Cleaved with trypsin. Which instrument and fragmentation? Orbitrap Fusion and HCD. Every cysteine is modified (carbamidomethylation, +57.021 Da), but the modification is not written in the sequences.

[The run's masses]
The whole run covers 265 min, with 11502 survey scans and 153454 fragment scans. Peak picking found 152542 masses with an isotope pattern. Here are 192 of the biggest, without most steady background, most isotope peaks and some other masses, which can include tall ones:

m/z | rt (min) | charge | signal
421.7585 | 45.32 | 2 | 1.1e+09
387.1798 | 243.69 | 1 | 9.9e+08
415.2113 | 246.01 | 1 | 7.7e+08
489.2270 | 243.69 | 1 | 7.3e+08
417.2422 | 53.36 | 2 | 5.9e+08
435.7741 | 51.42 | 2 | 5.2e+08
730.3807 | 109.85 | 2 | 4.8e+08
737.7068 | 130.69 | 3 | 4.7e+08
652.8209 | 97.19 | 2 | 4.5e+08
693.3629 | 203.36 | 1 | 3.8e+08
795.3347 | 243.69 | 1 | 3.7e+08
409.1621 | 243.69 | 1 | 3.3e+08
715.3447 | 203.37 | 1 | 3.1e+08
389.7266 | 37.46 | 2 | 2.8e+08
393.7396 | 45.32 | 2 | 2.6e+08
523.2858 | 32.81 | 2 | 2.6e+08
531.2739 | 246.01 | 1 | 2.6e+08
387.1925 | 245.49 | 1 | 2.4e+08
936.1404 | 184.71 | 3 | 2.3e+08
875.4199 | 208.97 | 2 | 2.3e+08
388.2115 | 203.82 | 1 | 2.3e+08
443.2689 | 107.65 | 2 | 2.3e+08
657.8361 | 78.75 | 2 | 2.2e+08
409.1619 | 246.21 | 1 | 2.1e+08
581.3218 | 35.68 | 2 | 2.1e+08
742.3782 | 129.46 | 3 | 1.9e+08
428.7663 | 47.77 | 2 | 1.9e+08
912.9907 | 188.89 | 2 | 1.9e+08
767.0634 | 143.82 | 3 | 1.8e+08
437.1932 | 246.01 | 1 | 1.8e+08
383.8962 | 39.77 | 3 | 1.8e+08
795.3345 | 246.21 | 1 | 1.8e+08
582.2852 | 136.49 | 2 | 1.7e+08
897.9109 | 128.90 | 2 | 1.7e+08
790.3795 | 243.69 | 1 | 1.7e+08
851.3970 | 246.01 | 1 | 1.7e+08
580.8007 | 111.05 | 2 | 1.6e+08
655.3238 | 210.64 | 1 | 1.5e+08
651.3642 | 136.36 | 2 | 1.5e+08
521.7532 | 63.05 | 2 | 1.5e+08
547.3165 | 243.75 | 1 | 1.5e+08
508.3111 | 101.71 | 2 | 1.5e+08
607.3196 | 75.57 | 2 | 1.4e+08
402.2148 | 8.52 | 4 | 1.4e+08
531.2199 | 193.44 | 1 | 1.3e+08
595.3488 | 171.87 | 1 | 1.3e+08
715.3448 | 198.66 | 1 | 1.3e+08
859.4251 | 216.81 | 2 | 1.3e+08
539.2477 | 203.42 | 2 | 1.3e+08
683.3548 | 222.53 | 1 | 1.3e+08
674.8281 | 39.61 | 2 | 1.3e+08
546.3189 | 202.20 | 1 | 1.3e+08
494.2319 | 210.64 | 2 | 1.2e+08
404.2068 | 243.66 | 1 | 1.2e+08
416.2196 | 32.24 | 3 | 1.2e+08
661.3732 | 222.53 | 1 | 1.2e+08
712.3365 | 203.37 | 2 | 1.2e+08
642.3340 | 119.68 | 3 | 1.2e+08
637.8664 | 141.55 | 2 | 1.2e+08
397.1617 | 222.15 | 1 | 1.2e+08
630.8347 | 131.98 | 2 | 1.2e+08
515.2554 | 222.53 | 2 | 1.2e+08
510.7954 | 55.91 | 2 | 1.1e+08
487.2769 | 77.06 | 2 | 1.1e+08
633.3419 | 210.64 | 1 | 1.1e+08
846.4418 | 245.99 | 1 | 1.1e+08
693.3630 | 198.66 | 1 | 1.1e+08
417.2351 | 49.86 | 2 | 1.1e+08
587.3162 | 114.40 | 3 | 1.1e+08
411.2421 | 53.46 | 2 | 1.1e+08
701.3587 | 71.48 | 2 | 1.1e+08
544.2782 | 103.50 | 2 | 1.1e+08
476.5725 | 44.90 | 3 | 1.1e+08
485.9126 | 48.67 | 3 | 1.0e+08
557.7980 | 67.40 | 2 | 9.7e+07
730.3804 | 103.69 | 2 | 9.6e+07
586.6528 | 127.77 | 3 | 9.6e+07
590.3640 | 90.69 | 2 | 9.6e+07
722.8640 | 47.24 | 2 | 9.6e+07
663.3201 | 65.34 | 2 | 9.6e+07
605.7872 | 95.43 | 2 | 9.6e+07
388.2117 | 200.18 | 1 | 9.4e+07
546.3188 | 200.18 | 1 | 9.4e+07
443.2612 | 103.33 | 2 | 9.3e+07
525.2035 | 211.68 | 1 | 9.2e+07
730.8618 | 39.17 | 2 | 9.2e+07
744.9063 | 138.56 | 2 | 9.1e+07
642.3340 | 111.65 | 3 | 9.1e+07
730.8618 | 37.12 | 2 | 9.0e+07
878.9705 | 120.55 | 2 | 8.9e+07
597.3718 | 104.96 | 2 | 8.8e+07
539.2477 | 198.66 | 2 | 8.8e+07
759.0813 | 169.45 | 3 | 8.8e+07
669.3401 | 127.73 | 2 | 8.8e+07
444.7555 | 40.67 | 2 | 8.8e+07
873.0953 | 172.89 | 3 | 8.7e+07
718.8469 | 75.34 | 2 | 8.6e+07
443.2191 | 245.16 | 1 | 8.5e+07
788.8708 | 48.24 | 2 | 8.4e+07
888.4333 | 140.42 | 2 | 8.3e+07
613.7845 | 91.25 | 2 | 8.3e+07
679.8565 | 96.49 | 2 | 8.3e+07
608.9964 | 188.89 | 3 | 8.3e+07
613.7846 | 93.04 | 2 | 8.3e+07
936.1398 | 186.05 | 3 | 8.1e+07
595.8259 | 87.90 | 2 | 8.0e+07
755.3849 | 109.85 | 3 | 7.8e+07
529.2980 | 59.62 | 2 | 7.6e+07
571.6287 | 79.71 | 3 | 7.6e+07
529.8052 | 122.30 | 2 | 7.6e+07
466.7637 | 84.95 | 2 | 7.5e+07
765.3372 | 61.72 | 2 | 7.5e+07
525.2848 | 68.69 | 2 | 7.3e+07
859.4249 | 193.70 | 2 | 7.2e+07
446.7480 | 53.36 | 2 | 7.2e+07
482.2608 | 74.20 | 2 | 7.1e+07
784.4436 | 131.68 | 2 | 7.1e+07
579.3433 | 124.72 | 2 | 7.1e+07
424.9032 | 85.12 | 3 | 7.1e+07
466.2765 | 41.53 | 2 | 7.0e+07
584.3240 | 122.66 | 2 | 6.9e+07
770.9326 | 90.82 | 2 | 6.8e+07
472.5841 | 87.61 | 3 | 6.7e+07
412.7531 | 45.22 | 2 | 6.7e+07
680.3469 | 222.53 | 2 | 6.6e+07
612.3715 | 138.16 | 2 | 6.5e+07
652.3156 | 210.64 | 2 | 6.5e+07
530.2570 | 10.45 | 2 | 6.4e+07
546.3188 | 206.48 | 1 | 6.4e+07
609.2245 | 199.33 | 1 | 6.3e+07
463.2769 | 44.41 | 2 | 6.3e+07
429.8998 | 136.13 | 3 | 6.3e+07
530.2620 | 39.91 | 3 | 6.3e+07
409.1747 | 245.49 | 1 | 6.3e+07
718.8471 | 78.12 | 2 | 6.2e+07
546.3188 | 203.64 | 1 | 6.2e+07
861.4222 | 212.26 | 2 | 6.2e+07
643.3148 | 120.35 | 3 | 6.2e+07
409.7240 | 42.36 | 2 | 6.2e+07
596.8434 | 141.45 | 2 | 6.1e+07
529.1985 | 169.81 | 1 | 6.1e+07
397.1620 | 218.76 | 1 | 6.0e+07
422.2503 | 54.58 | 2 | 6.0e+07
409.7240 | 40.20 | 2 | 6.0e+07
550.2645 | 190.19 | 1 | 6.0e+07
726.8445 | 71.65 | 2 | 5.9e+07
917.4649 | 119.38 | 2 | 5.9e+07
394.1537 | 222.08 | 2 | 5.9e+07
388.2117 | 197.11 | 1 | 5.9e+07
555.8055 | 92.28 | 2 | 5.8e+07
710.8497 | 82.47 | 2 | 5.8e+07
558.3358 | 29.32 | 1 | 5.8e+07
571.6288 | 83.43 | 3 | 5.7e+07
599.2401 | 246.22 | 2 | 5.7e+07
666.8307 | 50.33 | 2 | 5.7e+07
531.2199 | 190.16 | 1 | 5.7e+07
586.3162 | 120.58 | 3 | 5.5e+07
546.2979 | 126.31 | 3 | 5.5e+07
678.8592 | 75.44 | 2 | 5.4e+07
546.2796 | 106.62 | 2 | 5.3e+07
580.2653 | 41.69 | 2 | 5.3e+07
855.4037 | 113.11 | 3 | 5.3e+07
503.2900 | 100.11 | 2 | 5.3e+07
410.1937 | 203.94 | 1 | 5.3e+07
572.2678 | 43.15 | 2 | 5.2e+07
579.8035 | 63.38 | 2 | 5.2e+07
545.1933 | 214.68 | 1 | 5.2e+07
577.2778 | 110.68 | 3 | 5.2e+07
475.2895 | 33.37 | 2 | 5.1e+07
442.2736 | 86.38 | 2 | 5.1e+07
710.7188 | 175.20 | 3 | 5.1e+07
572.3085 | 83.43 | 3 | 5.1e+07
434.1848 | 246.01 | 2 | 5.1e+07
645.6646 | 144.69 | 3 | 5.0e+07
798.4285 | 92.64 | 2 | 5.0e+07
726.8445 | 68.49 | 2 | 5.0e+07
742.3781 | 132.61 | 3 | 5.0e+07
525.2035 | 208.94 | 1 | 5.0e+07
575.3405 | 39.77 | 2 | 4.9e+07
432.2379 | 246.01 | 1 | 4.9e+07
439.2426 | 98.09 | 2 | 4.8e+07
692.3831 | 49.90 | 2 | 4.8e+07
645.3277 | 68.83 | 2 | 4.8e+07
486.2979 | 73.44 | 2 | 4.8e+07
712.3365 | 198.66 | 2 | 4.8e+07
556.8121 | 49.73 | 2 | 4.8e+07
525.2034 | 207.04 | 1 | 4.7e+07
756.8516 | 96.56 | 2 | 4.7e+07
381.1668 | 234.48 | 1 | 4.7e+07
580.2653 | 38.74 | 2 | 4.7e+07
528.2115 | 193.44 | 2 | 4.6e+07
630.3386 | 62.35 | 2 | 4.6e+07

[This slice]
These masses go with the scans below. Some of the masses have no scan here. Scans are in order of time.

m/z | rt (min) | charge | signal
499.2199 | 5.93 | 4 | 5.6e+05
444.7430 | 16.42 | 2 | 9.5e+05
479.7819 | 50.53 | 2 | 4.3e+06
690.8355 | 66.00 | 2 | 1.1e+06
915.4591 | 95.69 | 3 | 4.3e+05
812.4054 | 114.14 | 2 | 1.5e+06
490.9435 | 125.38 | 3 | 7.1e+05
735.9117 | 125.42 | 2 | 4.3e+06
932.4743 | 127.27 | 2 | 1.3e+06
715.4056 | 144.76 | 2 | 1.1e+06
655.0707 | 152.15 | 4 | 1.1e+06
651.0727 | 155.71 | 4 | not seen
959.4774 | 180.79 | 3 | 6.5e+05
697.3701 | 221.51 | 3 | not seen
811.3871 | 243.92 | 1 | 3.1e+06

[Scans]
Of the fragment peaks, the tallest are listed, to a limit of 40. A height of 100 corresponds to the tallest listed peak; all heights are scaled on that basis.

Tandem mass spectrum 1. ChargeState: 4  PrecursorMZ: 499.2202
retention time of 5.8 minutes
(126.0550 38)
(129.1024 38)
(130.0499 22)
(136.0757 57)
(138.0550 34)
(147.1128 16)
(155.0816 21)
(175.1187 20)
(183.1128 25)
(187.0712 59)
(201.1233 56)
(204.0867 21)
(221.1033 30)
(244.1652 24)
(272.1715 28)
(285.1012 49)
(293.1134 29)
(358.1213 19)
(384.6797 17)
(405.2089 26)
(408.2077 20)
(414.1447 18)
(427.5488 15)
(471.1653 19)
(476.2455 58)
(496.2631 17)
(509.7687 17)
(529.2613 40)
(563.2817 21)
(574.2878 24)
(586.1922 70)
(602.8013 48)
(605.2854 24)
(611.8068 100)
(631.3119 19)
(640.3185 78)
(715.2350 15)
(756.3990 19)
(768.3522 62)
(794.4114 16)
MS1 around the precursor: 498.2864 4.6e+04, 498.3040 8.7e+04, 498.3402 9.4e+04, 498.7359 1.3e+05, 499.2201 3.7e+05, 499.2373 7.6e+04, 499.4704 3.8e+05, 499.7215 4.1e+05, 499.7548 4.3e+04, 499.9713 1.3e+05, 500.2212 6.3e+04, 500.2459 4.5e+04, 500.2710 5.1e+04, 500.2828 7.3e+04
Ions assigned: 611.8068 y12^2; 640.3185 y13^2; 586.1922 b5; 187.0712 y2-H2O; 285.1012 b2; 602.8013 y12-H2O^2; 529.2613 y6; 221.1033 b2-CH4SO; 155.0816 int. GP; 563.2817 y11^2; 408.2077 y12^3; 631.3119 y13-H2O^2; 471.1653 b4; 358.1213 b6^2; 414.1447 b3; 794.4114 y8; 715.2350 b6
Proposed peptide: M[Oxidation]HEGDEGPGHHHKPGLGEG
Confidence: fairly high
Other possibilities: MH[Oxidation]EGDEGPGHHHKPGLGEG (very low)
Same sequence; the site is what is uncertain.

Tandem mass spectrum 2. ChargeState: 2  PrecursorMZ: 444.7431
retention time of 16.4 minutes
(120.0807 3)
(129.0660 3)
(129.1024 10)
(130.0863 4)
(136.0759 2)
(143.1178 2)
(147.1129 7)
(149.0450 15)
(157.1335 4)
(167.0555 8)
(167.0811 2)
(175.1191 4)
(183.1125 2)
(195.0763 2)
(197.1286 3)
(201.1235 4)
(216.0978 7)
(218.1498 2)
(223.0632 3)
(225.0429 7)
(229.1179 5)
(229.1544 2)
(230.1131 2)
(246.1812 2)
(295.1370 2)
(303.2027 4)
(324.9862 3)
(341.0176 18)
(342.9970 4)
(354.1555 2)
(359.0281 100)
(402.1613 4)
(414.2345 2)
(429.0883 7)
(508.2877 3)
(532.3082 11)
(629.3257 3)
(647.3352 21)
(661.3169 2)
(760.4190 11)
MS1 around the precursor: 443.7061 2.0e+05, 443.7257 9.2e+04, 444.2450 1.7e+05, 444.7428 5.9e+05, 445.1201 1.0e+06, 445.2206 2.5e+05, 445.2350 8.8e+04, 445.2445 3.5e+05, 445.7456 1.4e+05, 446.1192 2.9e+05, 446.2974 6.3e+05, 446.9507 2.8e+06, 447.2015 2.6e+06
Ions assigned: 647.3352 y6; 532.3082 y5; 760.4190 y7; 129.1024 y1-H2O; 147.1129 y1; 130.0863 y1-NH3; 303.2027 y3; 402.1613 int. DTQG; 129.0660 b2; 629.3257 y6-H2O; 414.2345 y4-NH3; 229.1544 y2-NH3; 246.1812 y2
Proposed peptide: GALDTQGVK
Confidence: high

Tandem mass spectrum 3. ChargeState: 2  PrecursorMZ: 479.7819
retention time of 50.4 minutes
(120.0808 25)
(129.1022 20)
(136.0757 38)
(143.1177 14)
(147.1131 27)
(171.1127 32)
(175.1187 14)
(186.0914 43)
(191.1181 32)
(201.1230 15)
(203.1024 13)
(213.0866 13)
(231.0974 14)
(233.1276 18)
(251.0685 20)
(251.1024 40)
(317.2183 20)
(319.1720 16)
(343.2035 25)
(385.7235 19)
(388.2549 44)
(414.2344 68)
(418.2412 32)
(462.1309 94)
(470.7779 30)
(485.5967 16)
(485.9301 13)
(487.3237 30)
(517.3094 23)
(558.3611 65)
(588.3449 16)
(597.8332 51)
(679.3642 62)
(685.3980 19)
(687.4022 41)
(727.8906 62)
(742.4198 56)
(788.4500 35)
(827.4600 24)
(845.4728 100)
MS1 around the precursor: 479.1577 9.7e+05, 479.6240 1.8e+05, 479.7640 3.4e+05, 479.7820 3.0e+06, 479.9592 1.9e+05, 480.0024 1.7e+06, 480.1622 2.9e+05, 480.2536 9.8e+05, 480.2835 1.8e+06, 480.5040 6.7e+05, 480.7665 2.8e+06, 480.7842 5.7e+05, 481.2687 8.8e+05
Ions assigned: 845.4728 y9; 414.2344 y9-H2O^2; 558.3611 y6; 388.2549 y4; 687.4022 y7; 788.4500 y8; 171.1127 b2; 470.7779 parent-H2O^2; 487.3237 y5; 147.1131 y1; 827.4600 y9-H2O; 317.2183 y3; 129.1022 y1-H2O; 385.7235 y8-H2O^2; 143.1177 a2; 231.0974 int. TE; 203.1024 int. TE-CO; 213.0866 int. TE-H2O
Proposed peptide: LGTEAVAGLK
Confidence: high
Probable second peptide in the scan: AFGPAVVGSR [z=2] - 175.1187 y1; 319.1720 y3; 418.2412 y4; 517.3094 y5; 588.3449 y6; 685.3980 y7; 742.4198 y8

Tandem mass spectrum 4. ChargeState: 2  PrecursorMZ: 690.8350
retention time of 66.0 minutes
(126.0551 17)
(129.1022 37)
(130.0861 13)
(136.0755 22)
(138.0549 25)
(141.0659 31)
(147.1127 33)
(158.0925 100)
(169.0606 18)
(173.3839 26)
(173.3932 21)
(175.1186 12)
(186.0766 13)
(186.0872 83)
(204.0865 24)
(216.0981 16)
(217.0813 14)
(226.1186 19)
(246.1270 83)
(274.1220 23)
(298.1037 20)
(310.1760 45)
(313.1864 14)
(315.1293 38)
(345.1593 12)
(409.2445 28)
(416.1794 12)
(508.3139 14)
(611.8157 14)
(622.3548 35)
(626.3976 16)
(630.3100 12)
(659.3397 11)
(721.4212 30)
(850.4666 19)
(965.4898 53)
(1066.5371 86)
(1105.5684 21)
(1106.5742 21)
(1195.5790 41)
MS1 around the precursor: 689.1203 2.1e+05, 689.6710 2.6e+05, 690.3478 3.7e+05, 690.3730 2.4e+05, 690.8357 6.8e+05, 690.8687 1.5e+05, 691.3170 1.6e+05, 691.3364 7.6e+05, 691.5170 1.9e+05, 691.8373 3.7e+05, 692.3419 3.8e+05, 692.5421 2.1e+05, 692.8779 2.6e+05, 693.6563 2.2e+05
Ions assigned: 158.0925 a2; 1066.5371 y9; 186.0872 b2; 965.4898 y8; 310.1760 y2; 1195.5790 y10; 315.1293 b3; 129.1022 y1-H2O; 622.3548 y5; 147.1127 y1; 721.4212 y6; 409.2445 y3; 136.0755 imm. Y; 298.1037 b3-NH3; 850.4666 y7; 169.0606 b2-NH3; 508.3139 y4; 313.1864 int. VNV; 217.0813 int. TD; 130.0861 y1-NH3; 416.1794 b4
Proposed peptide: NAETDEVNVVYK
Confidence: high

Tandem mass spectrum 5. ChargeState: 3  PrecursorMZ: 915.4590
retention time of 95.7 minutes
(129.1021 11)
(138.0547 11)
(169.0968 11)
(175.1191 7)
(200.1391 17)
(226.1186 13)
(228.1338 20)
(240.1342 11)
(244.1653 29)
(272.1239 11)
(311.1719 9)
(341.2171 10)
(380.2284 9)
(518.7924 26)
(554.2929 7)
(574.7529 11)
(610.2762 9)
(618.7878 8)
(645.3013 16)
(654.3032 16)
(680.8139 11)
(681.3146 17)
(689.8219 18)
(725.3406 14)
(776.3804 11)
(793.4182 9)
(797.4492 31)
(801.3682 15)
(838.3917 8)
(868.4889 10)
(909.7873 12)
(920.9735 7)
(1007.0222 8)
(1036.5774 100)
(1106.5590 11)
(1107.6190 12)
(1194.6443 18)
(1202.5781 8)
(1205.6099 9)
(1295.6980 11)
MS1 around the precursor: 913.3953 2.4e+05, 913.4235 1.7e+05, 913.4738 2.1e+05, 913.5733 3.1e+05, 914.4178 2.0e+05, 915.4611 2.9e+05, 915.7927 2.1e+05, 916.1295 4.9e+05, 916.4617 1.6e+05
Ions assigned: nothing assigned
Proposed peptide: unassigned

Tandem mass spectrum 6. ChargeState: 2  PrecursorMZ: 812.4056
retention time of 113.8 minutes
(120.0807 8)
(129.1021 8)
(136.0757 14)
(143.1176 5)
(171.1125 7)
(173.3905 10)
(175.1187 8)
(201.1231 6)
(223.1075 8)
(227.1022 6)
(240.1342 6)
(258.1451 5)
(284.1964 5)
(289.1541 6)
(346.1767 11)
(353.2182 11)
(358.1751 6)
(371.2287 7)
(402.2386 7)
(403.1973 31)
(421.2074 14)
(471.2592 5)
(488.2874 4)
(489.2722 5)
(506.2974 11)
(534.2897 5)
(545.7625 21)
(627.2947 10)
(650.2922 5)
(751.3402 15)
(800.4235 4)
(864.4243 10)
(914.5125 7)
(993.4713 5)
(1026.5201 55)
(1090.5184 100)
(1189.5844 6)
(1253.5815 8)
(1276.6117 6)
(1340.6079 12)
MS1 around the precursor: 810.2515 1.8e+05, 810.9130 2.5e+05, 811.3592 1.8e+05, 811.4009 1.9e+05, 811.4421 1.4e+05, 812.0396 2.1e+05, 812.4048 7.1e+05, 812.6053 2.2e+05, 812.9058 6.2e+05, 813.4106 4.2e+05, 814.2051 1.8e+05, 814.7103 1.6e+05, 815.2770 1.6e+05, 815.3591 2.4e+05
Ions assigned: 1090.5184 y9; 1026.5201 y9-CH4SO; 545.7625 y9^2; 751.3402 y6; 421.2074 int. GISY; 136.0757 imm. Y; 1340.6079 y11; 506.2974 a5; 353.2182 b4-H2O; 864.4243 y7; 627.2947 y10^2; 175.1187 y1; 1253.5815 y10; 371.2287 b4; 171.1125 b2; 227.1022 int. PE; 201.1231 int. IS; 240.1342 int. GIS-H2O; 1189.5844 y10-CH4SO; 1276.6117 y11-CH4SO; 650.2922 y5; 258.1451 int. GIS; 534.2897 b5; 993.4713 y8; 143.1176 a2; 284.1964 b3; 800.4235 y7-CH4SO
Proposed peptide: LGISYPELTEM[Oxidation]QAR
Confidence: high

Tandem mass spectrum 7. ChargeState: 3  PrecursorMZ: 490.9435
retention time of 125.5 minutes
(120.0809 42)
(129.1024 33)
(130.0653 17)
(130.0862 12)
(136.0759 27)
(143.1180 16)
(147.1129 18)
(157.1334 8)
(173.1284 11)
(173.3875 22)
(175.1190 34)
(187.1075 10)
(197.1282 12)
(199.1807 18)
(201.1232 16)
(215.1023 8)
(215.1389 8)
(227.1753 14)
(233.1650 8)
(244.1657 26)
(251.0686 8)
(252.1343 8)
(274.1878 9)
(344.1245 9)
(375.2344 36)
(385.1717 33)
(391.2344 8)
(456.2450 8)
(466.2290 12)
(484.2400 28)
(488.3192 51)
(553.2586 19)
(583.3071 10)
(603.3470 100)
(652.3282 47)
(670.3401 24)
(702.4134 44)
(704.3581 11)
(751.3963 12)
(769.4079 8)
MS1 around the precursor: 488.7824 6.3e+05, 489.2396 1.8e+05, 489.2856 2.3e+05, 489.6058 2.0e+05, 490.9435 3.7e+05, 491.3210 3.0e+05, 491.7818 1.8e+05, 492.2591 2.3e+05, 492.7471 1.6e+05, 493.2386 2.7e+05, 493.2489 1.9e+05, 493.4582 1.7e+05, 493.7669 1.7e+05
Ions assigned: 603.3470 y5; 488.3192 y4; 652.3282 b7-H2O; 702.4134 y6; 375.2344 y3; 175.1190 y1; 385.1717 int. PTAD; 484.2400 b5; 670.3401 b7; 201.1232 int. TV; 751.3963 b8-H2O; 197.1282 b2; 466.2290 b5-H2O; 173.1284 int. TV-CO; 187.1075 int. VS; 583.3071 b6; 274.1878 y2; 769.4079 b8; 215.1023 int. DV; 215.1389 int. LT; 456.2450 a5
Proposed peptide: VPTADVSVVDLTVR
Confidence: high

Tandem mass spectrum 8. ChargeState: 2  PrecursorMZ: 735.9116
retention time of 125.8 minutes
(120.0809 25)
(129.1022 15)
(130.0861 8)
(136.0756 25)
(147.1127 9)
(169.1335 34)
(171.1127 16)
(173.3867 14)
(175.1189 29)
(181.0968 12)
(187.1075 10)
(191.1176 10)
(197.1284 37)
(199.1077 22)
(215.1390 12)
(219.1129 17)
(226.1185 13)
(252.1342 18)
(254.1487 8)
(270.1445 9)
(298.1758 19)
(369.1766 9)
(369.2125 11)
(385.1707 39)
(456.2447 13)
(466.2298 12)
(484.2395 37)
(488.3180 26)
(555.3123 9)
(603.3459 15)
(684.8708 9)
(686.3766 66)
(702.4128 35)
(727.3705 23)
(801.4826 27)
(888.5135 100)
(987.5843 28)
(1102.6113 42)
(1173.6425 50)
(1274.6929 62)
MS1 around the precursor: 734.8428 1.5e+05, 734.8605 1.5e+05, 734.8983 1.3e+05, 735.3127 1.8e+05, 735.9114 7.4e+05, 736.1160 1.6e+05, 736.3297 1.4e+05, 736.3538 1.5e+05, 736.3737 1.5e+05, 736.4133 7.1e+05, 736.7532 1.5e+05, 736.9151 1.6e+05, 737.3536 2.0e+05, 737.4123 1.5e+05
Same neutral mass as scan 7, at another charge and at about the same time. The peaks in common include scan 7's b2, b5, y1, y4, y5 and y6.
Ions assigned: 888.5135 y8; 686.3766 y13^2; 1274.6929 y12; 1173.6425 y11; 1102.6113 y10; 385.1707 int. PTAD; 197.1284 b2; 484.2395 b5; 702.4128 y6; 169.1335 a2; 175.1189 y1; 987.5843 y9; 801.4826 y7; 488.3180 y4; 199.1077 int. PT; 298.1758 b3; 252.1342 int. PTA-H2O; 171.1127 int. PT-CO; 603.3459 y5; 456.2447 a5; 466.2298 b5-H2O; 181.0968 int. PT-H2O; 215.1390 int. LT; 369.2125 b4; 187.1075 int. VS; 270.1445 int. PTA
Proposed peptide: VPTADVSVVDLTVR
Confidence: high

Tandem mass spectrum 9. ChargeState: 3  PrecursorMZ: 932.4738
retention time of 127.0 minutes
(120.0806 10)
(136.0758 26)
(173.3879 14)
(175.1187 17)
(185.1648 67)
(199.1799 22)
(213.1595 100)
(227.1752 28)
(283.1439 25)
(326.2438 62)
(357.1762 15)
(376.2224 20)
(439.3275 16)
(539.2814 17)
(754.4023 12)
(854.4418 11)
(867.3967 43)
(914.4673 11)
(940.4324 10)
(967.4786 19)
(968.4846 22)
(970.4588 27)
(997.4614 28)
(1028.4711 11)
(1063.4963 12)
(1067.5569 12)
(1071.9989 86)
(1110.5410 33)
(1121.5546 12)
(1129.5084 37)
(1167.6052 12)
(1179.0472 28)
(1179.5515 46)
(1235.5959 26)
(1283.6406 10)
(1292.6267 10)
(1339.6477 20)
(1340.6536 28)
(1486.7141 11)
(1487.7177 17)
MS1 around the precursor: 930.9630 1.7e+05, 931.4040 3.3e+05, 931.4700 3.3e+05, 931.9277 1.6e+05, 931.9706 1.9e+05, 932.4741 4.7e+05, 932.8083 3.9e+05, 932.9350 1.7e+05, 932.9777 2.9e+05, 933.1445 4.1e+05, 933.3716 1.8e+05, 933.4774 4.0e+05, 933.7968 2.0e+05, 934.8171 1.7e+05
Ions assigned: nothing assigned
Proposed peptide: unknown

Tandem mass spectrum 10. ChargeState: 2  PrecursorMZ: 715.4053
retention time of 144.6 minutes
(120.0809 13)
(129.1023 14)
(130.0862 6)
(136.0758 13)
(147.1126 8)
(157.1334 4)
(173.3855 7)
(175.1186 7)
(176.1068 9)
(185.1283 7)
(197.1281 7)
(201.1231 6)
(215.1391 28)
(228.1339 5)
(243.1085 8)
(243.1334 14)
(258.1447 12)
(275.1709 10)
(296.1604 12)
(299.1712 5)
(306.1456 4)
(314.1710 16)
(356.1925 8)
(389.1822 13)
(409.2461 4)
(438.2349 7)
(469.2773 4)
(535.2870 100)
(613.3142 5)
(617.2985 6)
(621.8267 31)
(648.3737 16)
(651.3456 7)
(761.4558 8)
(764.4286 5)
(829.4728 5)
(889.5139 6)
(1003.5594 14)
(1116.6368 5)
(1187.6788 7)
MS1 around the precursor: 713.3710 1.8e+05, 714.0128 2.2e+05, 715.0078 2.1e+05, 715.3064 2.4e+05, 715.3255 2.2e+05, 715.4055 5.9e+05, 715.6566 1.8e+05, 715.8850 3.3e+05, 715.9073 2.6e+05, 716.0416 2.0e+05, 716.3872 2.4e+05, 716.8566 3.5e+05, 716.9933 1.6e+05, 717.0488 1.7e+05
Ions assigned: 535.2870 y4; 215.1391 a2; 314.1710 b3; 648.3737 y5; 243.1334 b2; 129.1023 y1-H2O; 1003.5594 y8; 136.0758 imm. Y; 389.1822 int. PYQ; 258.1447 y2-NH3; 296.1604 b3-H2O; 275.1709 y2; 243.1085 int. NQ; 356.1925 int. LNQ; 761.4558 y6; 147.1126 y1; 1187.6788 y10; 185.1283 int. IA; 651.3456 b6-H2O; 438.2349 y3; 130.0862 y1-NH3; 889.5139 y7; 228.1339 int. LN; 299.1712 int. ALN; 764.4286 b7-H2O; 1116.6368 y9; 157.1334 int. IA-CO; 469.2773 int. LNQL; 409.2461 b4-H2O
Proposed peptide: EIALNQLIPYQK
Confidence: high

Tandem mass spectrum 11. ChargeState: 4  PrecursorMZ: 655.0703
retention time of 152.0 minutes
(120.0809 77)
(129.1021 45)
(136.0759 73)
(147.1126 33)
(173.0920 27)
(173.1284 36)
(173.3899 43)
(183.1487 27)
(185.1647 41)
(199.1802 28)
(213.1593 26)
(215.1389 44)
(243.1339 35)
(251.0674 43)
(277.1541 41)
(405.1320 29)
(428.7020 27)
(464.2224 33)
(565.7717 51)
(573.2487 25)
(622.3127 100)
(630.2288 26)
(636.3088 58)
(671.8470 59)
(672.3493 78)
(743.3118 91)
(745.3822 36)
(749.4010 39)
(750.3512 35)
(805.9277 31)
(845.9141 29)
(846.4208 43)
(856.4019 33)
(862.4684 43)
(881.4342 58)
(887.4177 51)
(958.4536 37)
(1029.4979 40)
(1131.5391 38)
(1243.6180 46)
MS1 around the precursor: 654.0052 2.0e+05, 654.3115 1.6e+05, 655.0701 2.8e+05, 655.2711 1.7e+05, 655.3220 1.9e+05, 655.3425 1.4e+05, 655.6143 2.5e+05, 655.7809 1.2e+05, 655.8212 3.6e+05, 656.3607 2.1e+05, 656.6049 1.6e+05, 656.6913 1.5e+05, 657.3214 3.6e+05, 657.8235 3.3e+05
Ions assigned: 622.3127 y11^2; 743.3118 b7; 672.3493 y12^2 M+1; 120.0809 imm. F; 671.8470 y12^2; 881.4342 y16^2; 565.7717 y10^2; 887.4177 y7; 1243.6180 y11; 215.1389 int. TL; 846.4208 y15^2 M+1; 185.1647 int. VL-CO; 1029.4979 y9; 958.4536 y8; 745.3822 y13^2; 750.3512 y6; 856.4019 b8; 464.2224 b9^2; 845.9141 y15^2; 173.0920 int. TA; 428.7020 b8^2; 213.1593 int. VL; 630.2288 b6
Proposed peptide: H[Oxidation]TCGGTLIASNFVLTAAHCISNTR
Confidence: medium

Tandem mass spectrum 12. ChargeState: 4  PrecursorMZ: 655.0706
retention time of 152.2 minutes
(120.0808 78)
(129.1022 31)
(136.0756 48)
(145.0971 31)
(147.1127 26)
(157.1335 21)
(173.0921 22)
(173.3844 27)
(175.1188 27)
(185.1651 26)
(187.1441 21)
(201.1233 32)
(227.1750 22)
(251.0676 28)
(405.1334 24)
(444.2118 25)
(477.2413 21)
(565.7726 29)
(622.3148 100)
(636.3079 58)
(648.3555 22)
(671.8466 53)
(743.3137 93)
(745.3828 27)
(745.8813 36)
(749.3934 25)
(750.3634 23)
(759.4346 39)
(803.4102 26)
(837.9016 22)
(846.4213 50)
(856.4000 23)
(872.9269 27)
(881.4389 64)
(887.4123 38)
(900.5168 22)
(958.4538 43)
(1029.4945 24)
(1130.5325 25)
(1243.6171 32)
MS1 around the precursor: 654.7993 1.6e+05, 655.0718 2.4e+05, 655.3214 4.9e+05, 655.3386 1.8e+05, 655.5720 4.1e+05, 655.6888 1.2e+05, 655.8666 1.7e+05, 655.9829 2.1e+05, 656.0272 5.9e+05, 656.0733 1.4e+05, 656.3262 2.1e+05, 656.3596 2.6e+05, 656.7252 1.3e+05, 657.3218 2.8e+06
Ions assigned: 622.3148 y11^2; 743.3137 b7; 120.0808 imm. F; 881.4389 y16^2; 671.8466 y12^2; 958.4538 y8; 887.4123 y7; 745.8813 y13^2 M+1; 201.1233 int. IS; 1243.6171 y11; 145.0971 int. TA-CO; 565.7726 y10^2; 872.9269 y16-NH3^2; 175.1188 y1; 745.3828 y13^2; 444.2118 y7^2; 1130.5325 y10; 1029.4945 y9; 856.4000 b8; 750.3634 y6; 227.1750 int. LI; 173.0921 int. TA; 477.2413 y4
Proposed peptide: H[Oxidation]TCGGTLIASNFVLTAAHCISNTR
Confidence: medium

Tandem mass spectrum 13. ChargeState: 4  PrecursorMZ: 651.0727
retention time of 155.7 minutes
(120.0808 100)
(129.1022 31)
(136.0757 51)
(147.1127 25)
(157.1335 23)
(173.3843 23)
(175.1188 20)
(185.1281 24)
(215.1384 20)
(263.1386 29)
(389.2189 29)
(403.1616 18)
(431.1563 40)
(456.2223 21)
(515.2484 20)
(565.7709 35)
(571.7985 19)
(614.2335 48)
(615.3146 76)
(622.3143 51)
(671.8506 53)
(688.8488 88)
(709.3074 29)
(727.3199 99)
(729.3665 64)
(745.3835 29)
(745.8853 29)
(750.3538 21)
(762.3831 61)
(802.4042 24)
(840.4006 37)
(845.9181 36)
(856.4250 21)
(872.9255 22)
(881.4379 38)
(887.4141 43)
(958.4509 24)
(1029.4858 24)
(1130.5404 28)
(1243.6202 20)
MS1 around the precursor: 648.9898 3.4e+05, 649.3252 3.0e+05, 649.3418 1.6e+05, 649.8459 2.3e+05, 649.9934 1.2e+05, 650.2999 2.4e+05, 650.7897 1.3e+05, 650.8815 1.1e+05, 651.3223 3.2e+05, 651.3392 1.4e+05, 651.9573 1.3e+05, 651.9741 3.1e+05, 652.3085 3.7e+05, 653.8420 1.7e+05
Ions assigned: 120.0808 imm. F; 727.3199 b7; 671.8506 y12^2; 622.3143 y11^2; 614.2335 b6; 887.4141 y7; 881.4379 y16^2; 840.4006 b8; 845.9181 y15^2; 565.7709 y10^2; 745.8853 y13^2 M+1; 709.3074 b7-H2O; 745.3835 y13^2; 1130.5404 y10; 1029.4858 y9; 802.4042 y14^2; 958.4509 y8; 185.1281 int. IA; 157.1335 int. IA-CO; 872.9255 y16-NH3^2; 750.3538 y6; 456.2223 b9^2; 215.1384 int. TL; 515.2484 y9^2; 1243.6202 y11; 175.1188 y1
Proposed peptide: HTCGGTLIASNFVLTAAHCISNTR
Confidence: high

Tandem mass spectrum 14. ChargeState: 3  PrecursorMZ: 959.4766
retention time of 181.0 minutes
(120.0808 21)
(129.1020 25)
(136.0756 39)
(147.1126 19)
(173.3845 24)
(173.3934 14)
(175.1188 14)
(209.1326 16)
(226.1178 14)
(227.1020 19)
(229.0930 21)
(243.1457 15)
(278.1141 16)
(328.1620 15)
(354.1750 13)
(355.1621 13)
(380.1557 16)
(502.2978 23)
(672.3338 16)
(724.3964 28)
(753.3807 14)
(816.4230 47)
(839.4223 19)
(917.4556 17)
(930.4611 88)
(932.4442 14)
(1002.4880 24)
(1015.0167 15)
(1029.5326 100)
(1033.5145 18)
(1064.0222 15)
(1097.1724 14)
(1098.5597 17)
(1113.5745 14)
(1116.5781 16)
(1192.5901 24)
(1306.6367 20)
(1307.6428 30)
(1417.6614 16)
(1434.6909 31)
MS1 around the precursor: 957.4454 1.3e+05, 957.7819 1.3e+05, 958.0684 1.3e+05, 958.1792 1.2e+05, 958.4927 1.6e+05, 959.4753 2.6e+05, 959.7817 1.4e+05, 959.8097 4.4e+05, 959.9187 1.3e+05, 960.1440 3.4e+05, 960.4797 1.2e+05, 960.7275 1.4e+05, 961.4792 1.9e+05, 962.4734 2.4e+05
Ions assigned: 1029.5326 y10; 930.4611 y9; 816.4230 y8; 136.0756 imm. Y; 1434.6909 y13; 1307.6428 y12 M+1; 724.3964 b7; 129.1020 y1-H2O; 1192.5901 y11; 1002.4880 b9; 502.2978 y5; 229.0930 int. NN; 1306.6367 y12; 839.4223 b8; 147.1126 y1; 672.3338 b12^2; 1417.6614 y13-NH3; 278.1141 int. NY; 243.1457 int. NK; 328.1620 int. NNV
Proposed peptide: GDNKPLVDYINNVQNYVNGQEGNALK
Confidence: fairly high

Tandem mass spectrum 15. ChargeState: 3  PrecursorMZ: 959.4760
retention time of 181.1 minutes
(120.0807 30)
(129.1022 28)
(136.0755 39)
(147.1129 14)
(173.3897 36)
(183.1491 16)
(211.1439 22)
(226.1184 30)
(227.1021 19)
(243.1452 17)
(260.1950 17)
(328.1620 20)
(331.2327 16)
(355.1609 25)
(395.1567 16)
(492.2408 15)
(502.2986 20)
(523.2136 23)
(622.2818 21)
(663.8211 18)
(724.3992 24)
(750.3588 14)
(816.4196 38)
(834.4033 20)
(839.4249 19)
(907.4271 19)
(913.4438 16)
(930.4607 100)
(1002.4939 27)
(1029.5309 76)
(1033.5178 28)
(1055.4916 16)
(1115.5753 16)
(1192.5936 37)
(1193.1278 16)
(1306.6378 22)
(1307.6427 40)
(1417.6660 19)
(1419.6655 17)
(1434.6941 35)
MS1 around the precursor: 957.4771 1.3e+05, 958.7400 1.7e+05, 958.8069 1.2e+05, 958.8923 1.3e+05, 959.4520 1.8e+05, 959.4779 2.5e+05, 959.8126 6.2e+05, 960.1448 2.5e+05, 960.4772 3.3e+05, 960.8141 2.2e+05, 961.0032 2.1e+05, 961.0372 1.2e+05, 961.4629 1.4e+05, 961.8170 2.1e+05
The same precursor as scan 14 and at about the same time. Recurring here: scan 14's y1, y5, y8, y9, y10, y11, y12 and y13.
Ions assigned: 930.4607 y9; 1029.5309 y10; 136.0755 imm. Y; 816.4196 y8; 1192.5936 y11; 1434.6941 y13; 129.1022 y1-H2O; 1002.4939 b9; 724.3992 b7; 211.1439 int. PL; 1306.6378 y12; 502.2986 y5; 834.4033 b15-NH3^2; 328.1620 int. NNV; 1417.6660 y13-NH3; 839.4249 b8; 663.8211 b12-NH3^2; 260.1950 y2; 243.1452 int. NK; 331.2327 y3; 183.1491 int. PL-CO; 1115.5753 b10; 913.4438 y9-NH3; 147.1129 y1
Proposed peptide: GDNKPLVDYINNVQNYVNGQEGNALK
Confidence: high

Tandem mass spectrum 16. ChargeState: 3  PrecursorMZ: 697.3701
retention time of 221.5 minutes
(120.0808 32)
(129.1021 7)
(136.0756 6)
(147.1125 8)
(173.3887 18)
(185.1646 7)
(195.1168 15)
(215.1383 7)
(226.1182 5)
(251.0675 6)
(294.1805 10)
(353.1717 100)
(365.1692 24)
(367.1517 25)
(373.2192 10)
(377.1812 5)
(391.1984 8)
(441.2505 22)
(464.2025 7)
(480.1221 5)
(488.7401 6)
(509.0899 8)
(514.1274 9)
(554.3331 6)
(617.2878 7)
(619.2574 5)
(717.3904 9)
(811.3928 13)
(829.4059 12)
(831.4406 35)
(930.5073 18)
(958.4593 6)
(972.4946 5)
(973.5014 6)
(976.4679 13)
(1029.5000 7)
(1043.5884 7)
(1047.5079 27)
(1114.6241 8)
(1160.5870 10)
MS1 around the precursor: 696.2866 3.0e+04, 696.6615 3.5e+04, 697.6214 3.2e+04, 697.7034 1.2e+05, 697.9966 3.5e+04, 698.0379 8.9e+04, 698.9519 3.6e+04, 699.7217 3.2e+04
Ions assigned: 831.4406 y6; 120.0808 imm. F; 1047.5079 b9; 441.2505 y3; 930.5073 y7; 976.4679 b8; 811.3928 b7-H2O; 829.4059 b7; 1160.5870 b10; 294.1805 y2; 717.3904 y5; 1114.6241 y9; 147.1125 y1; 391.1984 int. NYI; 1029.5000 b9-H2O; 215.1383 a2; 1043.5884 y8; 129.1021 y1-H2O; 958.4593 b8-H2O; 554.3331 y4; 488.7401 b8^2; 136.0756 imm. Y; 972.4946 b16^2; 377.1812 int. VNY
Proposed peptide: ELDRDTVFALVNYIFFK
Confidence: high

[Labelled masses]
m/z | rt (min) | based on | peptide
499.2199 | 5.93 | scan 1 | M[Oxidation]HEGDEGPGHHHKPGLGEG (site uncertain)
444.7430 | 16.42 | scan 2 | GALDTQGVK
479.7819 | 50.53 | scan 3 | LGTEAVAGLK
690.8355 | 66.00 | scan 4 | NAETDEVNVVYK
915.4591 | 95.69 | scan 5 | not assigned
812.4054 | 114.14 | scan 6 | LGISYPELTEM[Oxidation]QAR
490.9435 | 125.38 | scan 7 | VPTADVSVVDLTVR
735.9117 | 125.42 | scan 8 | VPTADVSVVDLTVR
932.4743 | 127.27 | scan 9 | not assigned
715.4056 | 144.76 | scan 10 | EIALNQLIPYQK
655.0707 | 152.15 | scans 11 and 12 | H[Oxidation]TCGGTLIASNFVLTAAHCISNTR (uncertain)
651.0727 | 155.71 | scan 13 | HTCGGTLIASNFVLTAAHCISNTR
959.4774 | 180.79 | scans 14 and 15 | GDNKPLVDYINNVQNYVNGQEGNALK
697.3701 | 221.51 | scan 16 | ELDRDTVFALVNYIFFK
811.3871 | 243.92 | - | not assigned